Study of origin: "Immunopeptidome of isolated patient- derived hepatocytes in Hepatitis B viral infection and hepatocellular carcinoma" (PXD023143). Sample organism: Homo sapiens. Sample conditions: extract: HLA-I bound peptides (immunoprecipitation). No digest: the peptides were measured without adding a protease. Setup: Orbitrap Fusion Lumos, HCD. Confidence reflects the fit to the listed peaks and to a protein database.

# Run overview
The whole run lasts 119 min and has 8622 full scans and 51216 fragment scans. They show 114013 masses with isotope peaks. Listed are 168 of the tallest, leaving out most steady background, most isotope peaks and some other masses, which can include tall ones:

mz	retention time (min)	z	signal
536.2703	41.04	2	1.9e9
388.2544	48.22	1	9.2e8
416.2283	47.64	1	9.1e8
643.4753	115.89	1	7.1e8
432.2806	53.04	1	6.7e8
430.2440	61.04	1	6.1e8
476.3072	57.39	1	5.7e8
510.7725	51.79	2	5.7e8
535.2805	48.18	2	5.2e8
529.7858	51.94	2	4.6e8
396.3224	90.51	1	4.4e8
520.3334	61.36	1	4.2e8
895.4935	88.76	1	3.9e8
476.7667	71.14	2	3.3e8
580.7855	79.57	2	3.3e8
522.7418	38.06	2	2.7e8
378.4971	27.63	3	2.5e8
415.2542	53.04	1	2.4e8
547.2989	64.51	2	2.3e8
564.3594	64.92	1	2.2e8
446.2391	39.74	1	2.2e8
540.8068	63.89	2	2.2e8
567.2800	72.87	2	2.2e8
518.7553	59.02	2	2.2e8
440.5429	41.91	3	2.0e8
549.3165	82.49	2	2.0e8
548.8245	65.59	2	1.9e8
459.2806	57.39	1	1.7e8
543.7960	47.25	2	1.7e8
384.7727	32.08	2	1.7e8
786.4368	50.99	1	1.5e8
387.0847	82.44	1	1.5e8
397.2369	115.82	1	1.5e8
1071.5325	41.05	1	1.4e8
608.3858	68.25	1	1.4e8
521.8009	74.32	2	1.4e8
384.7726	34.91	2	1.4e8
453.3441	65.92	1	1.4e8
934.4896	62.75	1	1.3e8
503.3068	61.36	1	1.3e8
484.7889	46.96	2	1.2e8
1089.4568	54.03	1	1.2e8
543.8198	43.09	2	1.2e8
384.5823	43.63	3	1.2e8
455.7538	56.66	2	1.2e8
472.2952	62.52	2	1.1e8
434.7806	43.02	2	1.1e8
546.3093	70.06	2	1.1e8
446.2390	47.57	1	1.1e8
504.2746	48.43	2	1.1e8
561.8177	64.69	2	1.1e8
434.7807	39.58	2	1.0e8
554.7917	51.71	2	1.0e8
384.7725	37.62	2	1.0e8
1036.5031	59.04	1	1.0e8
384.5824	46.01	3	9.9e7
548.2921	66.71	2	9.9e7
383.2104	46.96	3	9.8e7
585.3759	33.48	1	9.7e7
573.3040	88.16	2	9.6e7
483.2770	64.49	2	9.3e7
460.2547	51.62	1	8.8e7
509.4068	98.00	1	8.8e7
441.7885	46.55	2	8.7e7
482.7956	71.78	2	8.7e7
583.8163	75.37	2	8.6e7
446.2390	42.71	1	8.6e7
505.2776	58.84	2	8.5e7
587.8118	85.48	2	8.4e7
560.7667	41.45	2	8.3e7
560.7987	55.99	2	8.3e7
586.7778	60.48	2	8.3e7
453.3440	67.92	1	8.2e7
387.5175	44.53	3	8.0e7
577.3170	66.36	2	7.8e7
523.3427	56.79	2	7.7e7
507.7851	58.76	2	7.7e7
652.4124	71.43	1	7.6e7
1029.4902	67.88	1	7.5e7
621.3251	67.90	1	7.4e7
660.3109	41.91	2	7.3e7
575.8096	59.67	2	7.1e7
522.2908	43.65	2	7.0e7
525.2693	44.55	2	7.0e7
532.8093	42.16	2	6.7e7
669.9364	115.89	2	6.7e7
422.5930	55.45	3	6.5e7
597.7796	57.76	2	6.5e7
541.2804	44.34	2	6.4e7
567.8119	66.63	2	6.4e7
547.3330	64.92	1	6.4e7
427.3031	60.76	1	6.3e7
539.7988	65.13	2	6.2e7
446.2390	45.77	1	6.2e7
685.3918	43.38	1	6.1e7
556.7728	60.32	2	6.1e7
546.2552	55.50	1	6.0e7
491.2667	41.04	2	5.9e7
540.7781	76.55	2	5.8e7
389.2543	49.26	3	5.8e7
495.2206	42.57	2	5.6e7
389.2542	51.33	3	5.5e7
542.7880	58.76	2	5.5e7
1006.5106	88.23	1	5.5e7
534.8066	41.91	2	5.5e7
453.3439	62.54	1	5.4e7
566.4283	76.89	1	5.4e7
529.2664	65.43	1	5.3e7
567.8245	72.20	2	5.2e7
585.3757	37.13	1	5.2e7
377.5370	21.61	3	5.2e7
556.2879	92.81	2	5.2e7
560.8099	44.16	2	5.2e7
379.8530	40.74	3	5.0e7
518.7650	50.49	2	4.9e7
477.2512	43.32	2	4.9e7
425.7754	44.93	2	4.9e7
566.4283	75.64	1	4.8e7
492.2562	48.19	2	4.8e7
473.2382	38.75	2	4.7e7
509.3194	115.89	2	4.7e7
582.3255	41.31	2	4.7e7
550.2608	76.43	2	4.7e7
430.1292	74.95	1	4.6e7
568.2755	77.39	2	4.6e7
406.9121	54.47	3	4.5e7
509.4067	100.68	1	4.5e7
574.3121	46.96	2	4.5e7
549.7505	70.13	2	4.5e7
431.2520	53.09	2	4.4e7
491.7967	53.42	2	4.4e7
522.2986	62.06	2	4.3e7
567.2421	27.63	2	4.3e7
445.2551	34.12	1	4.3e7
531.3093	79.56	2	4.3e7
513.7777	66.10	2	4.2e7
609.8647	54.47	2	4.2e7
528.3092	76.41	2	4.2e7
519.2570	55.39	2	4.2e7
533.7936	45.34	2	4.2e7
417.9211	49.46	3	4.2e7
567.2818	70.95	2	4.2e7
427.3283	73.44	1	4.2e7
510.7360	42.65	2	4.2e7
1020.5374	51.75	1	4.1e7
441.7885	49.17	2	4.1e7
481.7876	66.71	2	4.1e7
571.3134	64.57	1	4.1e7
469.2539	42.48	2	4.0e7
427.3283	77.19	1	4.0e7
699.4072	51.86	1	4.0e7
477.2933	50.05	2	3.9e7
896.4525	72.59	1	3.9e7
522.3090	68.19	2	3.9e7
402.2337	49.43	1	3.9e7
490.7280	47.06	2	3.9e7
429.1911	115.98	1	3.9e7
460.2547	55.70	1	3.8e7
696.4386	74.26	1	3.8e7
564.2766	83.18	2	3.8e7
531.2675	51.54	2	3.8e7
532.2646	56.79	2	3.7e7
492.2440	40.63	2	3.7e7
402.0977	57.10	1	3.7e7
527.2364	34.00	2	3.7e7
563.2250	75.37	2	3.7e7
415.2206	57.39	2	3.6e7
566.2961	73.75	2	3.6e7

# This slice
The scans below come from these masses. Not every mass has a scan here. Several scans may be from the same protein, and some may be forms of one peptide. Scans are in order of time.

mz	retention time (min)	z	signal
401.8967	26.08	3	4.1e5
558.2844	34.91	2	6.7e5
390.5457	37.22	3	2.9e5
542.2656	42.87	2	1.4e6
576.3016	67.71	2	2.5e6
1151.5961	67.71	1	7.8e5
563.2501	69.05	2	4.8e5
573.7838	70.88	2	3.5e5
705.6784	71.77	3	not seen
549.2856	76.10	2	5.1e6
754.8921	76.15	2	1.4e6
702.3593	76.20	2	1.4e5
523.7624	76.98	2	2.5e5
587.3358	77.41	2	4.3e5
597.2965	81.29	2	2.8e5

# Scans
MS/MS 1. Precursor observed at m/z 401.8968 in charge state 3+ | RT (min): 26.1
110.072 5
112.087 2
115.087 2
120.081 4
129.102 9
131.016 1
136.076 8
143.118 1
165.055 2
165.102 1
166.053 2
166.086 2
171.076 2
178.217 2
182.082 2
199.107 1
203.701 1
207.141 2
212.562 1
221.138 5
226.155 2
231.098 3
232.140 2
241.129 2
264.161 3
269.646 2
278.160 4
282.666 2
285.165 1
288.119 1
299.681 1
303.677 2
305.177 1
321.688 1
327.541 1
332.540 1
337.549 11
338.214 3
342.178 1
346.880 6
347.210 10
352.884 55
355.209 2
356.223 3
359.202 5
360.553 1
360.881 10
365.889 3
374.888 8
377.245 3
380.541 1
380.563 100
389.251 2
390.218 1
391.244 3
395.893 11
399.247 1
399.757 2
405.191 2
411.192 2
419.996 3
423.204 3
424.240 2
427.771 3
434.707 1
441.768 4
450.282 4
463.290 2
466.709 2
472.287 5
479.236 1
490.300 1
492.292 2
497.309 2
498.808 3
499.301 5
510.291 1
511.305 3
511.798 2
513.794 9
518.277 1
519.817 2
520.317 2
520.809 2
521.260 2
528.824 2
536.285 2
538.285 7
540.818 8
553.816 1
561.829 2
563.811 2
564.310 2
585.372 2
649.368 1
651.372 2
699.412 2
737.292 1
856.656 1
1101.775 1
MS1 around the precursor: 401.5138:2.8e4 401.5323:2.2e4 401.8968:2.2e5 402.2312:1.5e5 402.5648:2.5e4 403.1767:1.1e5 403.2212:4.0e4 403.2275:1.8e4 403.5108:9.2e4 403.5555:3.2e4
Peptide: RQRNLLTRM[Oxidation]
P(correct): 0.90
Close rivals: n/a
Matched peaks: immonium R-NH3 112.087, y1 166.053, b3++ 221.138, b4-NH3++ 269.646, b4++ 278.160, b2 285.165, y3-CH4SO 359.202, precursor-CH4SO+++ 380.563, b6++ 391.244, precursor-H2O+++ 395.893, y3-H2O 405.191, y3 423.204, b3-NH3 424.240, b7++ 441.768, y4-CH4SO 472.287, b8-NH3++ 511.305, y4-H2O 518.277, b8++ 519.817, b8++ isotope 520.317, y4 536.285, b4-NH3 538.285, y5-CH4SO 585.372, y5 649.368, b5-NH3 651.372, y6-CH4SO 699.412

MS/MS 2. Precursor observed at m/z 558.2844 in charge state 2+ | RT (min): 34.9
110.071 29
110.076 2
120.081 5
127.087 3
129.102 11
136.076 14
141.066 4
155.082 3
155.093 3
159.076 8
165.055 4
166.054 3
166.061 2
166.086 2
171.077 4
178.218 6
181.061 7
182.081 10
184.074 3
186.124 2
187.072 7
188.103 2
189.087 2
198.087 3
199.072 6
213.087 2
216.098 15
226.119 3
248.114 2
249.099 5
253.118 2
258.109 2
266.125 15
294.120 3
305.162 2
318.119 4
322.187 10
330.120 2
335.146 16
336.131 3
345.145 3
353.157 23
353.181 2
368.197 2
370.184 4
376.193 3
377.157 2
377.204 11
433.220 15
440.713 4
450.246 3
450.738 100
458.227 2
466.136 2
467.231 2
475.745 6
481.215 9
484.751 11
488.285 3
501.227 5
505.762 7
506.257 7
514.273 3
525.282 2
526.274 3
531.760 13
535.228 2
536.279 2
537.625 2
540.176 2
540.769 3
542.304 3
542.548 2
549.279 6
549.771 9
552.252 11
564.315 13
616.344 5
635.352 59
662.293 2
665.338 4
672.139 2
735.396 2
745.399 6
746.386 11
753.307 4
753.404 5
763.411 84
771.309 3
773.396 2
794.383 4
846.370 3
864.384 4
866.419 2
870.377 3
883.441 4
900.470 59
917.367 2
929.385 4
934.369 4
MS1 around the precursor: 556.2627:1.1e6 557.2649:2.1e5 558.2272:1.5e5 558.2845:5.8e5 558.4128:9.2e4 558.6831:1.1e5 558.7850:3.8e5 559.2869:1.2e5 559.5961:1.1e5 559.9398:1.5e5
Peptide: SQHQAIERF
P(correct): 0.99
Close rivals: n/a
Matched peaks: immonium H 110.071, immonium F 120.081, y1 166.086, a2 188.103, b2-H2O 198.087, b2-NH3 199.072, b2 216.098, internal QH 266.125, y2-NH3 305.162, y2 322.187, b3-H2O 335.146, b3-NH3 336.131, b3 353.157, y3-H2O 433.220, internal HQAI 450.246, y7++ 450.738, b8-NH3++ 467.231, b8++ 475.745, b4 481.215, y8-H2O++ 505.762, y8-NH3++ 506.257, b5-NH3 535.228, precursor-H2O++ 549.279, precursor-NH3++ 549.771, b5 552.252, y4 564.315, y5 635.352, b6 665.338, y6-H2O 745.399, y6-NH3 746.386, y6 763.411, b7 794.383, y7-NH3 883.441, y7 900.470

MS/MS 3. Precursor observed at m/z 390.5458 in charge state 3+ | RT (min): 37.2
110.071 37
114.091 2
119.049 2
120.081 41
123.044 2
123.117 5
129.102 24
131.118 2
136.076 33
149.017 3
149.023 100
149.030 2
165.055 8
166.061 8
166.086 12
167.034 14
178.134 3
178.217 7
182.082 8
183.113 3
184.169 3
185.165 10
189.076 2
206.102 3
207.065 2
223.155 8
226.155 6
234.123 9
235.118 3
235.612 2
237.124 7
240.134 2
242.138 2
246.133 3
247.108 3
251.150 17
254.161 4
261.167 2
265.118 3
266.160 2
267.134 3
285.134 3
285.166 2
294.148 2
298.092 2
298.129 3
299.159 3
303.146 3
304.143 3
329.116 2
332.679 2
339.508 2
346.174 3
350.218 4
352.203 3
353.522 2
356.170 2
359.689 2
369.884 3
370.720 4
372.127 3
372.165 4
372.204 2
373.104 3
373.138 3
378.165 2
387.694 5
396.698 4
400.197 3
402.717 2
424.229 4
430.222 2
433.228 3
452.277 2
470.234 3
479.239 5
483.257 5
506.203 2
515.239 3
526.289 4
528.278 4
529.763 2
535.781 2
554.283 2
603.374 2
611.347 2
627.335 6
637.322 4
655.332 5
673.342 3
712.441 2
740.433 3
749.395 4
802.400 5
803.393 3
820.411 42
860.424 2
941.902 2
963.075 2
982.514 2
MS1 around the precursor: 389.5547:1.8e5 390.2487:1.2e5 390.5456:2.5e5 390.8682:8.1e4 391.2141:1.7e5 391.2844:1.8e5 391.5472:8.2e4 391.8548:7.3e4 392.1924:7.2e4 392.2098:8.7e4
Peptide: VLHPRHYTF
P(correct): 0.99
Close rivals: n/a
Matched peaks: immonium H 110.071, immonium F 120.081, immonium Y 136.076, y1 166.086, a2 185.165, y2 267.134, b3 350.218, b6++ 370.720, y7-H2O++ 470.234, y7++ 479.239, internal HPRH 528.278, y8++ 535.781, internal PRHY 554.283, b5 603.374, internal PRHYT 655.332, a6 712.441, b6 740.433, y6-H2O 802.400, y6 820.411

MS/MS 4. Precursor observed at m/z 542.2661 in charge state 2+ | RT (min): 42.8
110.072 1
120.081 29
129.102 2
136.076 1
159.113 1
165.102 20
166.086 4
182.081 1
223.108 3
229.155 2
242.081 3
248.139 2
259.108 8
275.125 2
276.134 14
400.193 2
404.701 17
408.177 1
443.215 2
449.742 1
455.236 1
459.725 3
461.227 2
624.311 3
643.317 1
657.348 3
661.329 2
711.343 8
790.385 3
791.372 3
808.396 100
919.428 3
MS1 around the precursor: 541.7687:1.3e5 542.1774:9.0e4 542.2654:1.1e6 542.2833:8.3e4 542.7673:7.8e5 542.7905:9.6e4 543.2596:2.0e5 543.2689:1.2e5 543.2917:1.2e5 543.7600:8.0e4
Peptide: FQPSNRTSF
P(correct): 0.99
Close rivals: n/a
Matched peaks: immonium F 120.081, y1 166.086, a2 248.139, b2-NH3 259.108, b2 276.134, y7++ 404.701, internal PSNR 455.236, b8++ 459.725, y5 624.311, internal PSNRTS 643.317, y6 711.343, y7-H2O 790.385, y7-NH3 791.372, y7 808.396, y8-NH3 919.428

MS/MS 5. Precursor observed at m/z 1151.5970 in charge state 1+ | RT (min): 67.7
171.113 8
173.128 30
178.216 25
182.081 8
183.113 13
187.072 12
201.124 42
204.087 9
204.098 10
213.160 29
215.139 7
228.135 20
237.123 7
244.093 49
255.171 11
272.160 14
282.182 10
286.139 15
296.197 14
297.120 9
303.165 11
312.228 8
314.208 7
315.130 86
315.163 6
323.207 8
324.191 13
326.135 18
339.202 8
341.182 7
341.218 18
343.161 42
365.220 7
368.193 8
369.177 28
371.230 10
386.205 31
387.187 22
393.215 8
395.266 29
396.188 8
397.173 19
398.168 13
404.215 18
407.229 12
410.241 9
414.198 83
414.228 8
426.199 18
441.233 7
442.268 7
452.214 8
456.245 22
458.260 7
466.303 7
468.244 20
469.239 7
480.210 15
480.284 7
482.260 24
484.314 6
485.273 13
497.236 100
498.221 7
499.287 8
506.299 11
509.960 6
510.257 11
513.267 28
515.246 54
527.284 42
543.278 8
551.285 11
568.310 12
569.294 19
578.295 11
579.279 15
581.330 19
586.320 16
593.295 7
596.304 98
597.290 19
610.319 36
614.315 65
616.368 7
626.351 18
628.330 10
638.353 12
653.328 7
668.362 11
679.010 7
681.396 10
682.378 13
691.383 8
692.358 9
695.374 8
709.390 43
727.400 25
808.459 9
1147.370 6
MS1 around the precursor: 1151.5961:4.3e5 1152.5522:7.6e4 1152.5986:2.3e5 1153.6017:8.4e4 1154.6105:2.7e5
Peptide: TVADQVLVGSY
P(correct): 0.99
Close rivals: n/a
Matched peaks: a2 173.128, y1 182.081, b2 201.124, b3 272.160, internal VAD 286.139, internal VLV 312.228, internal ADQ 315.130, y3 326.135, internal QVL 341.218, internal DQV 343.161, b4 387.187, internal VADQ 414.198, internal DQVL 456.245, b5-H2O 497.236, b5-NH3 498.221, b5 515.246, a6 586.320, b6-H2O 596.304, b6-NH3 597.290, b6 614.315, b7-H2O 709.390, b7 727.400, b8-H2O 808.459

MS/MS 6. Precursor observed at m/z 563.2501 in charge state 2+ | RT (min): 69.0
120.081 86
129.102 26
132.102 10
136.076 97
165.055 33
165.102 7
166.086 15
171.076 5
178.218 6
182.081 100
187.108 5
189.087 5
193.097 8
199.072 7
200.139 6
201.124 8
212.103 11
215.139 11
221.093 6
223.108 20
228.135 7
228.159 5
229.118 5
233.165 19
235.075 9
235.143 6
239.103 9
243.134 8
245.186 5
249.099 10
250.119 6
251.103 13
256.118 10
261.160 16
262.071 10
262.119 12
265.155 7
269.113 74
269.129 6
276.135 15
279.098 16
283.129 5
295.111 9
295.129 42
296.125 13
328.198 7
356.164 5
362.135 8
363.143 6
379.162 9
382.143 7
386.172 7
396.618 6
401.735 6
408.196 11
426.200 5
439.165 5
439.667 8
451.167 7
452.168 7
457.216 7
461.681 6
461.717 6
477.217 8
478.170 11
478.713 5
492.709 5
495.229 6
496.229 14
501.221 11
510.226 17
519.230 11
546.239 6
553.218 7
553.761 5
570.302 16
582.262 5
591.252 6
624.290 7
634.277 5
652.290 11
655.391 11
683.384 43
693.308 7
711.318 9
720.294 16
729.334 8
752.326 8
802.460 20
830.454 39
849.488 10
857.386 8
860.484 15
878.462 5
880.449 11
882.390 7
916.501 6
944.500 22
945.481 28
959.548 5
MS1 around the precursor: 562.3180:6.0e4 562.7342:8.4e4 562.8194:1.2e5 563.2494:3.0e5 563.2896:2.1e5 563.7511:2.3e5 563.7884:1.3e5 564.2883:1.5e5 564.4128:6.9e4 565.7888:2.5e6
Peptide: LFM[Oxidation]SSFQSY
P(correct): 0.99
Close rivals: n/a
Matched peaks: immonium F 120.081, immonium Y 136.076, y1 182.081, a2 233.165, y2-H2O 251.103, b2 261.160, y2 269.113, y3-H2O 379.162, internal FM[Oxidation]S 382.143, b3 408.196, b4-H2O 477.217, b4 495.229, b5 582.262, b6-H2O 711.318, b6 729.334, b7 857.386

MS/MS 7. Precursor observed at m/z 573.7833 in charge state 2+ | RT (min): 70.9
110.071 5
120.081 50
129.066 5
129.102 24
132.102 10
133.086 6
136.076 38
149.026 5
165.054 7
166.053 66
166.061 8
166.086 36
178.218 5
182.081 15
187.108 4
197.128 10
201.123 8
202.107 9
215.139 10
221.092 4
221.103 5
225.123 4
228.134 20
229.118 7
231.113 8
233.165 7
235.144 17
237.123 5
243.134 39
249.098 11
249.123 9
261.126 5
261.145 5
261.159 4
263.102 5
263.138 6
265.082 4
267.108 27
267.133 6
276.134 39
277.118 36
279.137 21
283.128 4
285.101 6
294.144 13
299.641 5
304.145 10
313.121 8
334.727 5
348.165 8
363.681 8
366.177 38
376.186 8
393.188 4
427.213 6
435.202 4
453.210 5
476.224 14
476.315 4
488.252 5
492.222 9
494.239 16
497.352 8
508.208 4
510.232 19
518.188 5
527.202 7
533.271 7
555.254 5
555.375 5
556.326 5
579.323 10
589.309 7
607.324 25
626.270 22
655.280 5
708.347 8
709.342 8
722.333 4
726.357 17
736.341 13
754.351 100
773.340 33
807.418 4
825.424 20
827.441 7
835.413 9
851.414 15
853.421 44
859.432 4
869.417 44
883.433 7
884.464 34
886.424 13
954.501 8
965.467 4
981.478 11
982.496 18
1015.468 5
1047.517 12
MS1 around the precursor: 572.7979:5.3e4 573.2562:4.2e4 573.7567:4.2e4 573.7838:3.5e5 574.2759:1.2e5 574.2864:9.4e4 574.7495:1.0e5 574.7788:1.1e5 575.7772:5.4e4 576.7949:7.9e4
Peptide: EHVSGPFVQF
P(correct): 0.99
Close rivals: n/a
Matched peaks: immonium H 110.071, immonium F 120.081, y1 166.086, b2-H2O 249.098, b2 267.108, y2-H2O 276.134, y2-NH3 277.118, y2 294.144, b6++ 304.145, b3-H2O 348.165, b3 366.177, y3-NH3 376.186, b8++ 427.213, b4-H2O 435.202, b4 453.210, b5-H2O 492.222, b5 510.232, a7 726.357, b7-H2O 736.341, b7 754.351, a8 825.424, b8-H2O 835.413, b8 853.421, b9 981.478
Looks chimeric with: EHVQLFDLM[Oxidation] (2+, m/z 574.28): y1 166.053, y2 279.137, b4 494.239, b5 607.324, b7 869.417, b8 982.496

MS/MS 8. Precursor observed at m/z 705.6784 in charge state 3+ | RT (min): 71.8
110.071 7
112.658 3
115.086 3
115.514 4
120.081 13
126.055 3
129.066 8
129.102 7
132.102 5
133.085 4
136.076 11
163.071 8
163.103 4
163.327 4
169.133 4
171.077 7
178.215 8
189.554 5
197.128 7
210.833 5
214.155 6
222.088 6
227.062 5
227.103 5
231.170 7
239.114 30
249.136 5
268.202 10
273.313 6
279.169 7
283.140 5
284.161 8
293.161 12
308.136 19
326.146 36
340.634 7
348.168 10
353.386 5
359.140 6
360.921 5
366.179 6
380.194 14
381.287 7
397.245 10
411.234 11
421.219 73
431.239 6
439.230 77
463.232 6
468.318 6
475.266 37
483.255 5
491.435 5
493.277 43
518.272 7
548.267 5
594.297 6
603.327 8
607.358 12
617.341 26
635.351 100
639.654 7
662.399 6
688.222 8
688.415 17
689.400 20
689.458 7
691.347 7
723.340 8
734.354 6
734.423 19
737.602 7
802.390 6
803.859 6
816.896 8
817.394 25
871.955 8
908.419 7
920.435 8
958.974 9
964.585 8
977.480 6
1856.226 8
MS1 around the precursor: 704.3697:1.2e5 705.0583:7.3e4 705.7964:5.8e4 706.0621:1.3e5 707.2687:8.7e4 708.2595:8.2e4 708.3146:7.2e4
Peptide: unidentified

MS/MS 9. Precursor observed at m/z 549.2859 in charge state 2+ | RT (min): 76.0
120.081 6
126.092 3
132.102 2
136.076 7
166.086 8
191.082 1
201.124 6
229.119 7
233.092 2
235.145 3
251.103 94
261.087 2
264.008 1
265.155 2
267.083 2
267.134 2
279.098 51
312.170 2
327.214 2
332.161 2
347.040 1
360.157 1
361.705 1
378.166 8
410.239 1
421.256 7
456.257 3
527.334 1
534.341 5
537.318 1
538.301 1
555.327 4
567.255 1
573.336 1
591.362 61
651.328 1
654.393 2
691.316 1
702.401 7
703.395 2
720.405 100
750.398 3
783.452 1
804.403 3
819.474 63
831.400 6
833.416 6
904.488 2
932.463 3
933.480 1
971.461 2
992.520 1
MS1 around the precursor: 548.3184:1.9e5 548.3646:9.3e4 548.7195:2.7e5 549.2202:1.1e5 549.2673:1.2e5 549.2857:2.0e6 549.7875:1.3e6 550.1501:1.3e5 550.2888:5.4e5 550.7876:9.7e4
Peptide: DYVEGLRVF
P(correct): 0.99
Close rivals: n/a
Matched peaks: immonium F 120.081, immonium Y 136.076, y1 166.086, internal VE-CO 201.124, internal VE 229.119, a2 251.103, b2-H2O 261.087, y2 265.155, b2 279.098, internal GLR 327.214, b3-H2O 360.157, b3 378.166, y7++ 410.239, y3 421.256, internal EGLR 456.257, y4 534.341, y5 591.362, y6-H2O 702.401, y6 720.405, y7 819.474, b7 833.416

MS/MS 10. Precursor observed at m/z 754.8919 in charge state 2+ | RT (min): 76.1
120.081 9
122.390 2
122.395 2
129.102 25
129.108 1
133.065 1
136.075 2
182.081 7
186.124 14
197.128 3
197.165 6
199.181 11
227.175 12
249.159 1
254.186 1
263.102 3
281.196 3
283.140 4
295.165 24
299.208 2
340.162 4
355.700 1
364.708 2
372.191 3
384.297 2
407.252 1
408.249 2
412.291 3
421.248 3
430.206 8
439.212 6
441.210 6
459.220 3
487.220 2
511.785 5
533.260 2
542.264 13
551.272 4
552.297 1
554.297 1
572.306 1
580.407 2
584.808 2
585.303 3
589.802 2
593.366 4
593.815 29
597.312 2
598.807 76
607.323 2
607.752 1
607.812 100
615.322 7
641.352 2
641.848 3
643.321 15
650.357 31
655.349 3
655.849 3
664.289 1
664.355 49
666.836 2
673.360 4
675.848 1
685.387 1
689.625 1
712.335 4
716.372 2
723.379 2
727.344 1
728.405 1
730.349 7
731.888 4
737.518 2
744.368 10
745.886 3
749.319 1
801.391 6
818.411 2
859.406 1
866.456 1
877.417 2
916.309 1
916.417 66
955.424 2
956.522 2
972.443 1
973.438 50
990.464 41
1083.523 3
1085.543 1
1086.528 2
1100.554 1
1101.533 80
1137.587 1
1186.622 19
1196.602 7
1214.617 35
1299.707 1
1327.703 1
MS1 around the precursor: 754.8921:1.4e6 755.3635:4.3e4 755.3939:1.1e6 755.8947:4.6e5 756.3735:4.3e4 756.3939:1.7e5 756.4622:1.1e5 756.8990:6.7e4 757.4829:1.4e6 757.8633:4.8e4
Peptide: [Gln->pyro-Glu]-QLFDRTGDGKILY
P(correct): 0.99
Close rivals: n/a
Matched peaks: immonium F 120.081, immonium Y 136.075, y1 182.081, internal GK 186.124, a2 197.128, internal IL-CO 199.181, internal IL 227.175, internal FD 263.102, y2 295.165, internal GKI 299.208, b3 372.191, y3 408.249, internal GKIL 412.291, internal DRTG 430.206, b4 487.220, y9++ 511.785, b10-H2O++ 542.264, b10++ 551.272, y5 593.366, b11-H2O++ 598.807, b11++ 607.812, a5 615.322, b5 643.321, b12-H2O++ 655.349, b12-H2O++ isotope 655.849, b12++ 664.355, a6 716.372, b6-NH3 727.344, b6 744.368, precursor-H2O++ 745.886, b7 801.391, y8 866.456, b8 916.417, b9-H2O 955.424, b9 973.438, b10-H2O 1083.523, b10 1101.533, y10 1137.587, a11 1186.622, b11-H2O 1196.602, b11 1214.617, a12 1299.707, b12 1327.703

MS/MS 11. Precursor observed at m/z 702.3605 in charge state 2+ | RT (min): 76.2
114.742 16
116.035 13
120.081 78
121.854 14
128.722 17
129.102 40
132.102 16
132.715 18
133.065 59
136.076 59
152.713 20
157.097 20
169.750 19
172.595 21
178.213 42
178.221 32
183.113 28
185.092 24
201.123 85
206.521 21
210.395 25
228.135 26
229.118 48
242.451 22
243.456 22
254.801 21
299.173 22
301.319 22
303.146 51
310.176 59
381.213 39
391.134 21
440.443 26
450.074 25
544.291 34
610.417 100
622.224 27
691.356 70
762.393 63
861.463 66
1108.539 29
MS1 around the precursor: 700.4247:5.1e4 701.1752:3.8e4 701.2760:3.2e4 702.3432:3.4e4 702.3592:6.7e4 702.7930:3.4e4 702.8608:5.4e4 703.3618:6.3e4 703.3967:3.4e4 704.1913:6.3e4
Peptide: no confident match

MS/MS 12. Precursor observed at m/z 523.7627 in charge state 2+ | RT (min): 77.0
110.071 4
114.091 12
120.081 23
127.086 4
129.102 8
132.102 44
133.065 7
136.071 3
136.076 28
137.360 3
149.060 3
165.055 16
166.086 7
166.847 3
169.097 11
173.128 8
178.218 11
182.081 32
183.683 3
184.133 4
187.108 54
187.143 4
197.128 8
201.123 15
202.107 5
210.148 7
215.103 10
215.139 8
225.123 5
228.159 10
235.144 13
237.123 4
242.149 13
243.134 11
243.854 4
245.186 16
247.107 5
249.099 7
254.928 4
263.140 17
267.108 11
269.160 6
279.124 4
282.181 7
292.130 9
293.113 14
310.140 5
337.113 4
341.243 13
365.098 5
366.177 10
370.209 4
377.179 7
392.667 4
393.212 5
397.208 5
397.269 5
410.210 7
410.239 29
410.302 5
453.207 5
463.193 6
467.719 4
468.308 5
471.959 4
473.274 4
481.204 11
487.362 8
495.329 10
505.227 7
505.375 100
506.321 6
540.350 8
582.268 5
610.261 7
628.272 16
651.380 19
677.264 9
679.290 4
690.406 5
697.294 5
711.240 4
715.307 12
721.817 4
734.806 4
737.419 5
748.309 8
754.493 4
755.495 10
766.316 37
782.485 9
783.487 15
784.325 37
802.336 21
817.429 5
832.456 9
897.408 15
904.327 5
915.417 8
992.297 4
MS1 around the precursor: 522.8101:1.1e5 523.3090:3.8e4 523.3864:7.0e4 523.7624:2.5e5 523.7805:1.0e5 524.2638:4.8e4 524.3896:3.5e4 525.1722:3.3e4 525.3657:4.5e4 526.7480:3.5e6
Peptide: EHVDFSSLL
P(correct): 0.99
Close rivals: n/a
Matched peaks: immonium H 110.071, y1-H2O 114.091, immonium F 120.081, y1 132.102, y2 245.186, b2-H2O 249.099, b2 267.108, b3 366.177, b7-H2O++ 392.667, a4 453.207, b4-H2O 463.193, b4 481.204, b5-H2O 610.261, b5 628.272, b6-H2O 697.294, b6 715.307, b7-H2O 784.325, b7 802.336, b8-H2O 897.408, b8 915.417

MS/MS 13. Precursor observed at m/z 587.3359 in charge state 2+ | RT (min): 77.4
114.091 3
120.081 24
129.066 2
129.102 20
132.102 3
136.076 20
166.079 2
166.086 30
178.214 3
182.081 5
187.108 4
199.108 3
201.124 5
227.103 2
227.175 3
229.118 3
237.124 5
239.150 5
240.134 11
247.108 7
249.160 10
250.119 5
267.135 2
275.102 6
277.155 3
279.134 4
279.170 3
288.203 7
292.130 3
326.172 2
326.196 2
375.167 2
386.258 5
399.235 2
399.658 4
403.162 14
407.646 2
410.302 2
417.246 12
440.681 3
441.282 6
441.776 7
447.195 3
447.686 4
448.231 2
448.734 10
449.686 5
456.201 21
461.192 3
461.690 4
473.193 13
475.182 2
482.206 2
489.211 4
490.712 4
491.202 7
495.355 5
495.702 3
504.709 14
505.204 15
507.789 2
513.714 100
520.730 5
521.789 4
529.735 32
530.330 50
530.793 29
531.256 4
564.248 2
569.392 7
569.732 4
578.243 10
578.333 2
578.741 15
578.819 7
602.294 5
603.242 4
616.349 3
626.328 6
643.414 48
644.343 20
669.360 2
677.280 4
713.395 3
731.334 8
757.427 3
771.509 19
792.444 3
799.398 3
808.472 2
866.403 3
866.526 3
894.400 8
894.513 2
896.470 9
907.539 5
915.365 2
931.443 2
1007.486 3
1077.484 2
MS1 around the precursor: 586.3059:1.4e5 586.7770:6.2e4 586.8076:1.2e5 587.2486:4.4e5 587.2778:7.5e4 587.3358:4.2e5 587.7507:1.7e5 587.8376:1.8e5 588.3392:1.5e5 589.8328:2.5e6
Peptide: [Gln->pyro-Glu]-QYQKILERL
P(correct): 0.99
Close rivals: n/a
Matched peaks: y1-H2O 114.091, y1 132.102, immonium Y 136.076, a2 247.108, b2 275.102, y2 288.203, a3 375.167, y6++ 386.258, y3-H2O 399.235, b3 403.162, y3 417.246, y7-H2O++ 441.282, y7-NH3++ 441.776, b8++ 521.789, y4 530.330, b4 531.256, precursor-H2O++ 578.333, precursor-NH3++ 578.819, a5 616.349, b5-H2O 626.328, y5 643.414, b5 644.343, b6 757.427, y6 771.509

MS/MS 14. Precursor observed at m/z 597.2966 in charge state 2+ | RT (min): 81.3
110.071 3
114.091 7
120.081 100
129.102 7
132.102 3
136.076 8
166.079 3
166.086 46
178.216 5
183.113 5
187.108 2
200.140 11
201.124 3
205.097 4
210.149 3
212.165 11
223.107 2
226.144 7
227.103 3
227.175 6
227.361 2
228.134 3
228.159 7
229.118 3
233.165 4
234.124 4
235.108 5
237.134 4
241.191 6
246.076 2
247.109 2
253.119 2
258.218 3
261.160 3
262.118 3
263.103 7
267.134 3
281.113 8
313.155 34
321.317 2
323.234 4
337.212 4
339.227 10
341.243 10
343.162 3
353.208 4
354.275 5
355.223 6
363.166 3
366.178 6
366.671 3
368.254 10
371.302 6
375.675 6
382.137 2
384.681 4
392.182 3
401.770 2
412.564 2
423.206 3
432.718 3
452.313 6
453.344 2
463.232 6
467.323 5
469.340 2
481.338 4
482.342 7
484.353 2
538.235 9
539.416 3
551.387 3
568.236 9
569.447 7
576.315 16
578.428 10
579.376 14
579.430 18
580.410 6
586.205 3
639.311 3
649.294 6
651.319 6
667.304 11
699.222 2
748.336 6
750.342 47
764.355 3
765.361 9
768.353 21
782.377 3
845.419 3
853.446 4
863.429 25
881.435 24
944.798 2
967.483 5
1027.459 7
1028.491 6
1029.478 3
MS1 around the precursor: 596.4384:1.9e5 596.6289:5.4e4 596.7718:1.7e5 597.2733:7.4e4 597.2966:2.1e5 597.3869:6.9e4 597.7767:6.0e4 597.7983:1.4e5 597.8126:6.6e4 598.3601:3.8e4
Peptide: VHEDSVTIFF
P(correct): 0.99
Close rivals: n/a
Matched peaks: immonium H 110.071, immonium F 120.081, y1 166.086, internal VT-H2O 183.113, internal SV 187.108, internal VT 201.124, internal IF-CO 233.165, b2 237.134, internal IF 261.160, y2 313.155, b3 366.178, b7-H2O++ 375.675, internal HED 382.137, b7++ 384.681, b5 568.236, a6 639.311, b6-H2O 649.294, b6 667.304, b7-H2O 750.342, b7 768.353, a8 853.446, b8-H2O 863.429, b8 881.435

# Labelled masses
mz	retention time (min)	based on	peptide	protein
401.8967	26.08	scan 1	RQRNLLTRM[Oxidation]	JAK1
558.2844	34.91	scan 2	SQHQAIERF	IL32
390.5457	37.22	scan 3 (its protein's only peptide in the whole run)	VLHPRHYTF	PLRG1 (rests on one peptide)
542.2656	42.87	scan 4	FQPSNRTSF	JAK1
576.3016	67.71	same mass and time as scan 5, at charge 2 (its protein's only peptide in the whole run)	TVADQVLVGSY	EIF6 (rests on one peptide)
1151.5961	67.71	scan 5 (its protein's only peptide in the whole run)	TVADQVLVGSY	EIF6 (rests on one peptide)
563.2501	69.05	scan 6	LFM[Oxidation]SSFQSY	IL32
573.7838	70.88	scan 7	EHVSGPFVQF	DENND2D
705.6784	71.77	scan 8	unknown	-
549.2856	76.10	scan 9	DYVEGLRVF	MYL6
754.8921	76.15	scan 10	[Gln->pyro-Glu]-QLFDRTGDGKILY	MYL6
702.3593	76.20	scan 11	unknown	-
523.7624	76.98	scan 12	EHVDFSSLL	DENND2D
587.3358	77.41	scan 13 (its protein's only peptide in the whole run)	[Gln->pyro-Glu]-QYQKILERL	TAB1 (rests on one peptide)
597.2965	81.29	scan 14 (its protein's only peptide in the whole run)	VHEDSVTIFF	FXR2 (rests on one peptide)

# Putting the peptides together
- Scans 1 and 4: 2 peptides of Tyrosine-protein kinase JAK1 (JAK1, P23458). These scans cover residues 230-238 and 1134-1142 of its 1154 residues.
- Scans 2 and 6: 2 peptides of Interleukin-32 (IL32, P24001). These scans cover residues 63-71 and 204-212 of its 234 residues.
- Scans 7 and 12: 2 peptides of DENN domain-containing protein 2D (DENND2D, Q9H6A0). These scans cover residues 228-236 and 373-382 of its 471 residues.
- Scans 9 and 10: 2 peptides of Myosin light polypeptide 6 (MYL6, P60660). These scans cover residues 17-29 and 88-96 of its 151 residues.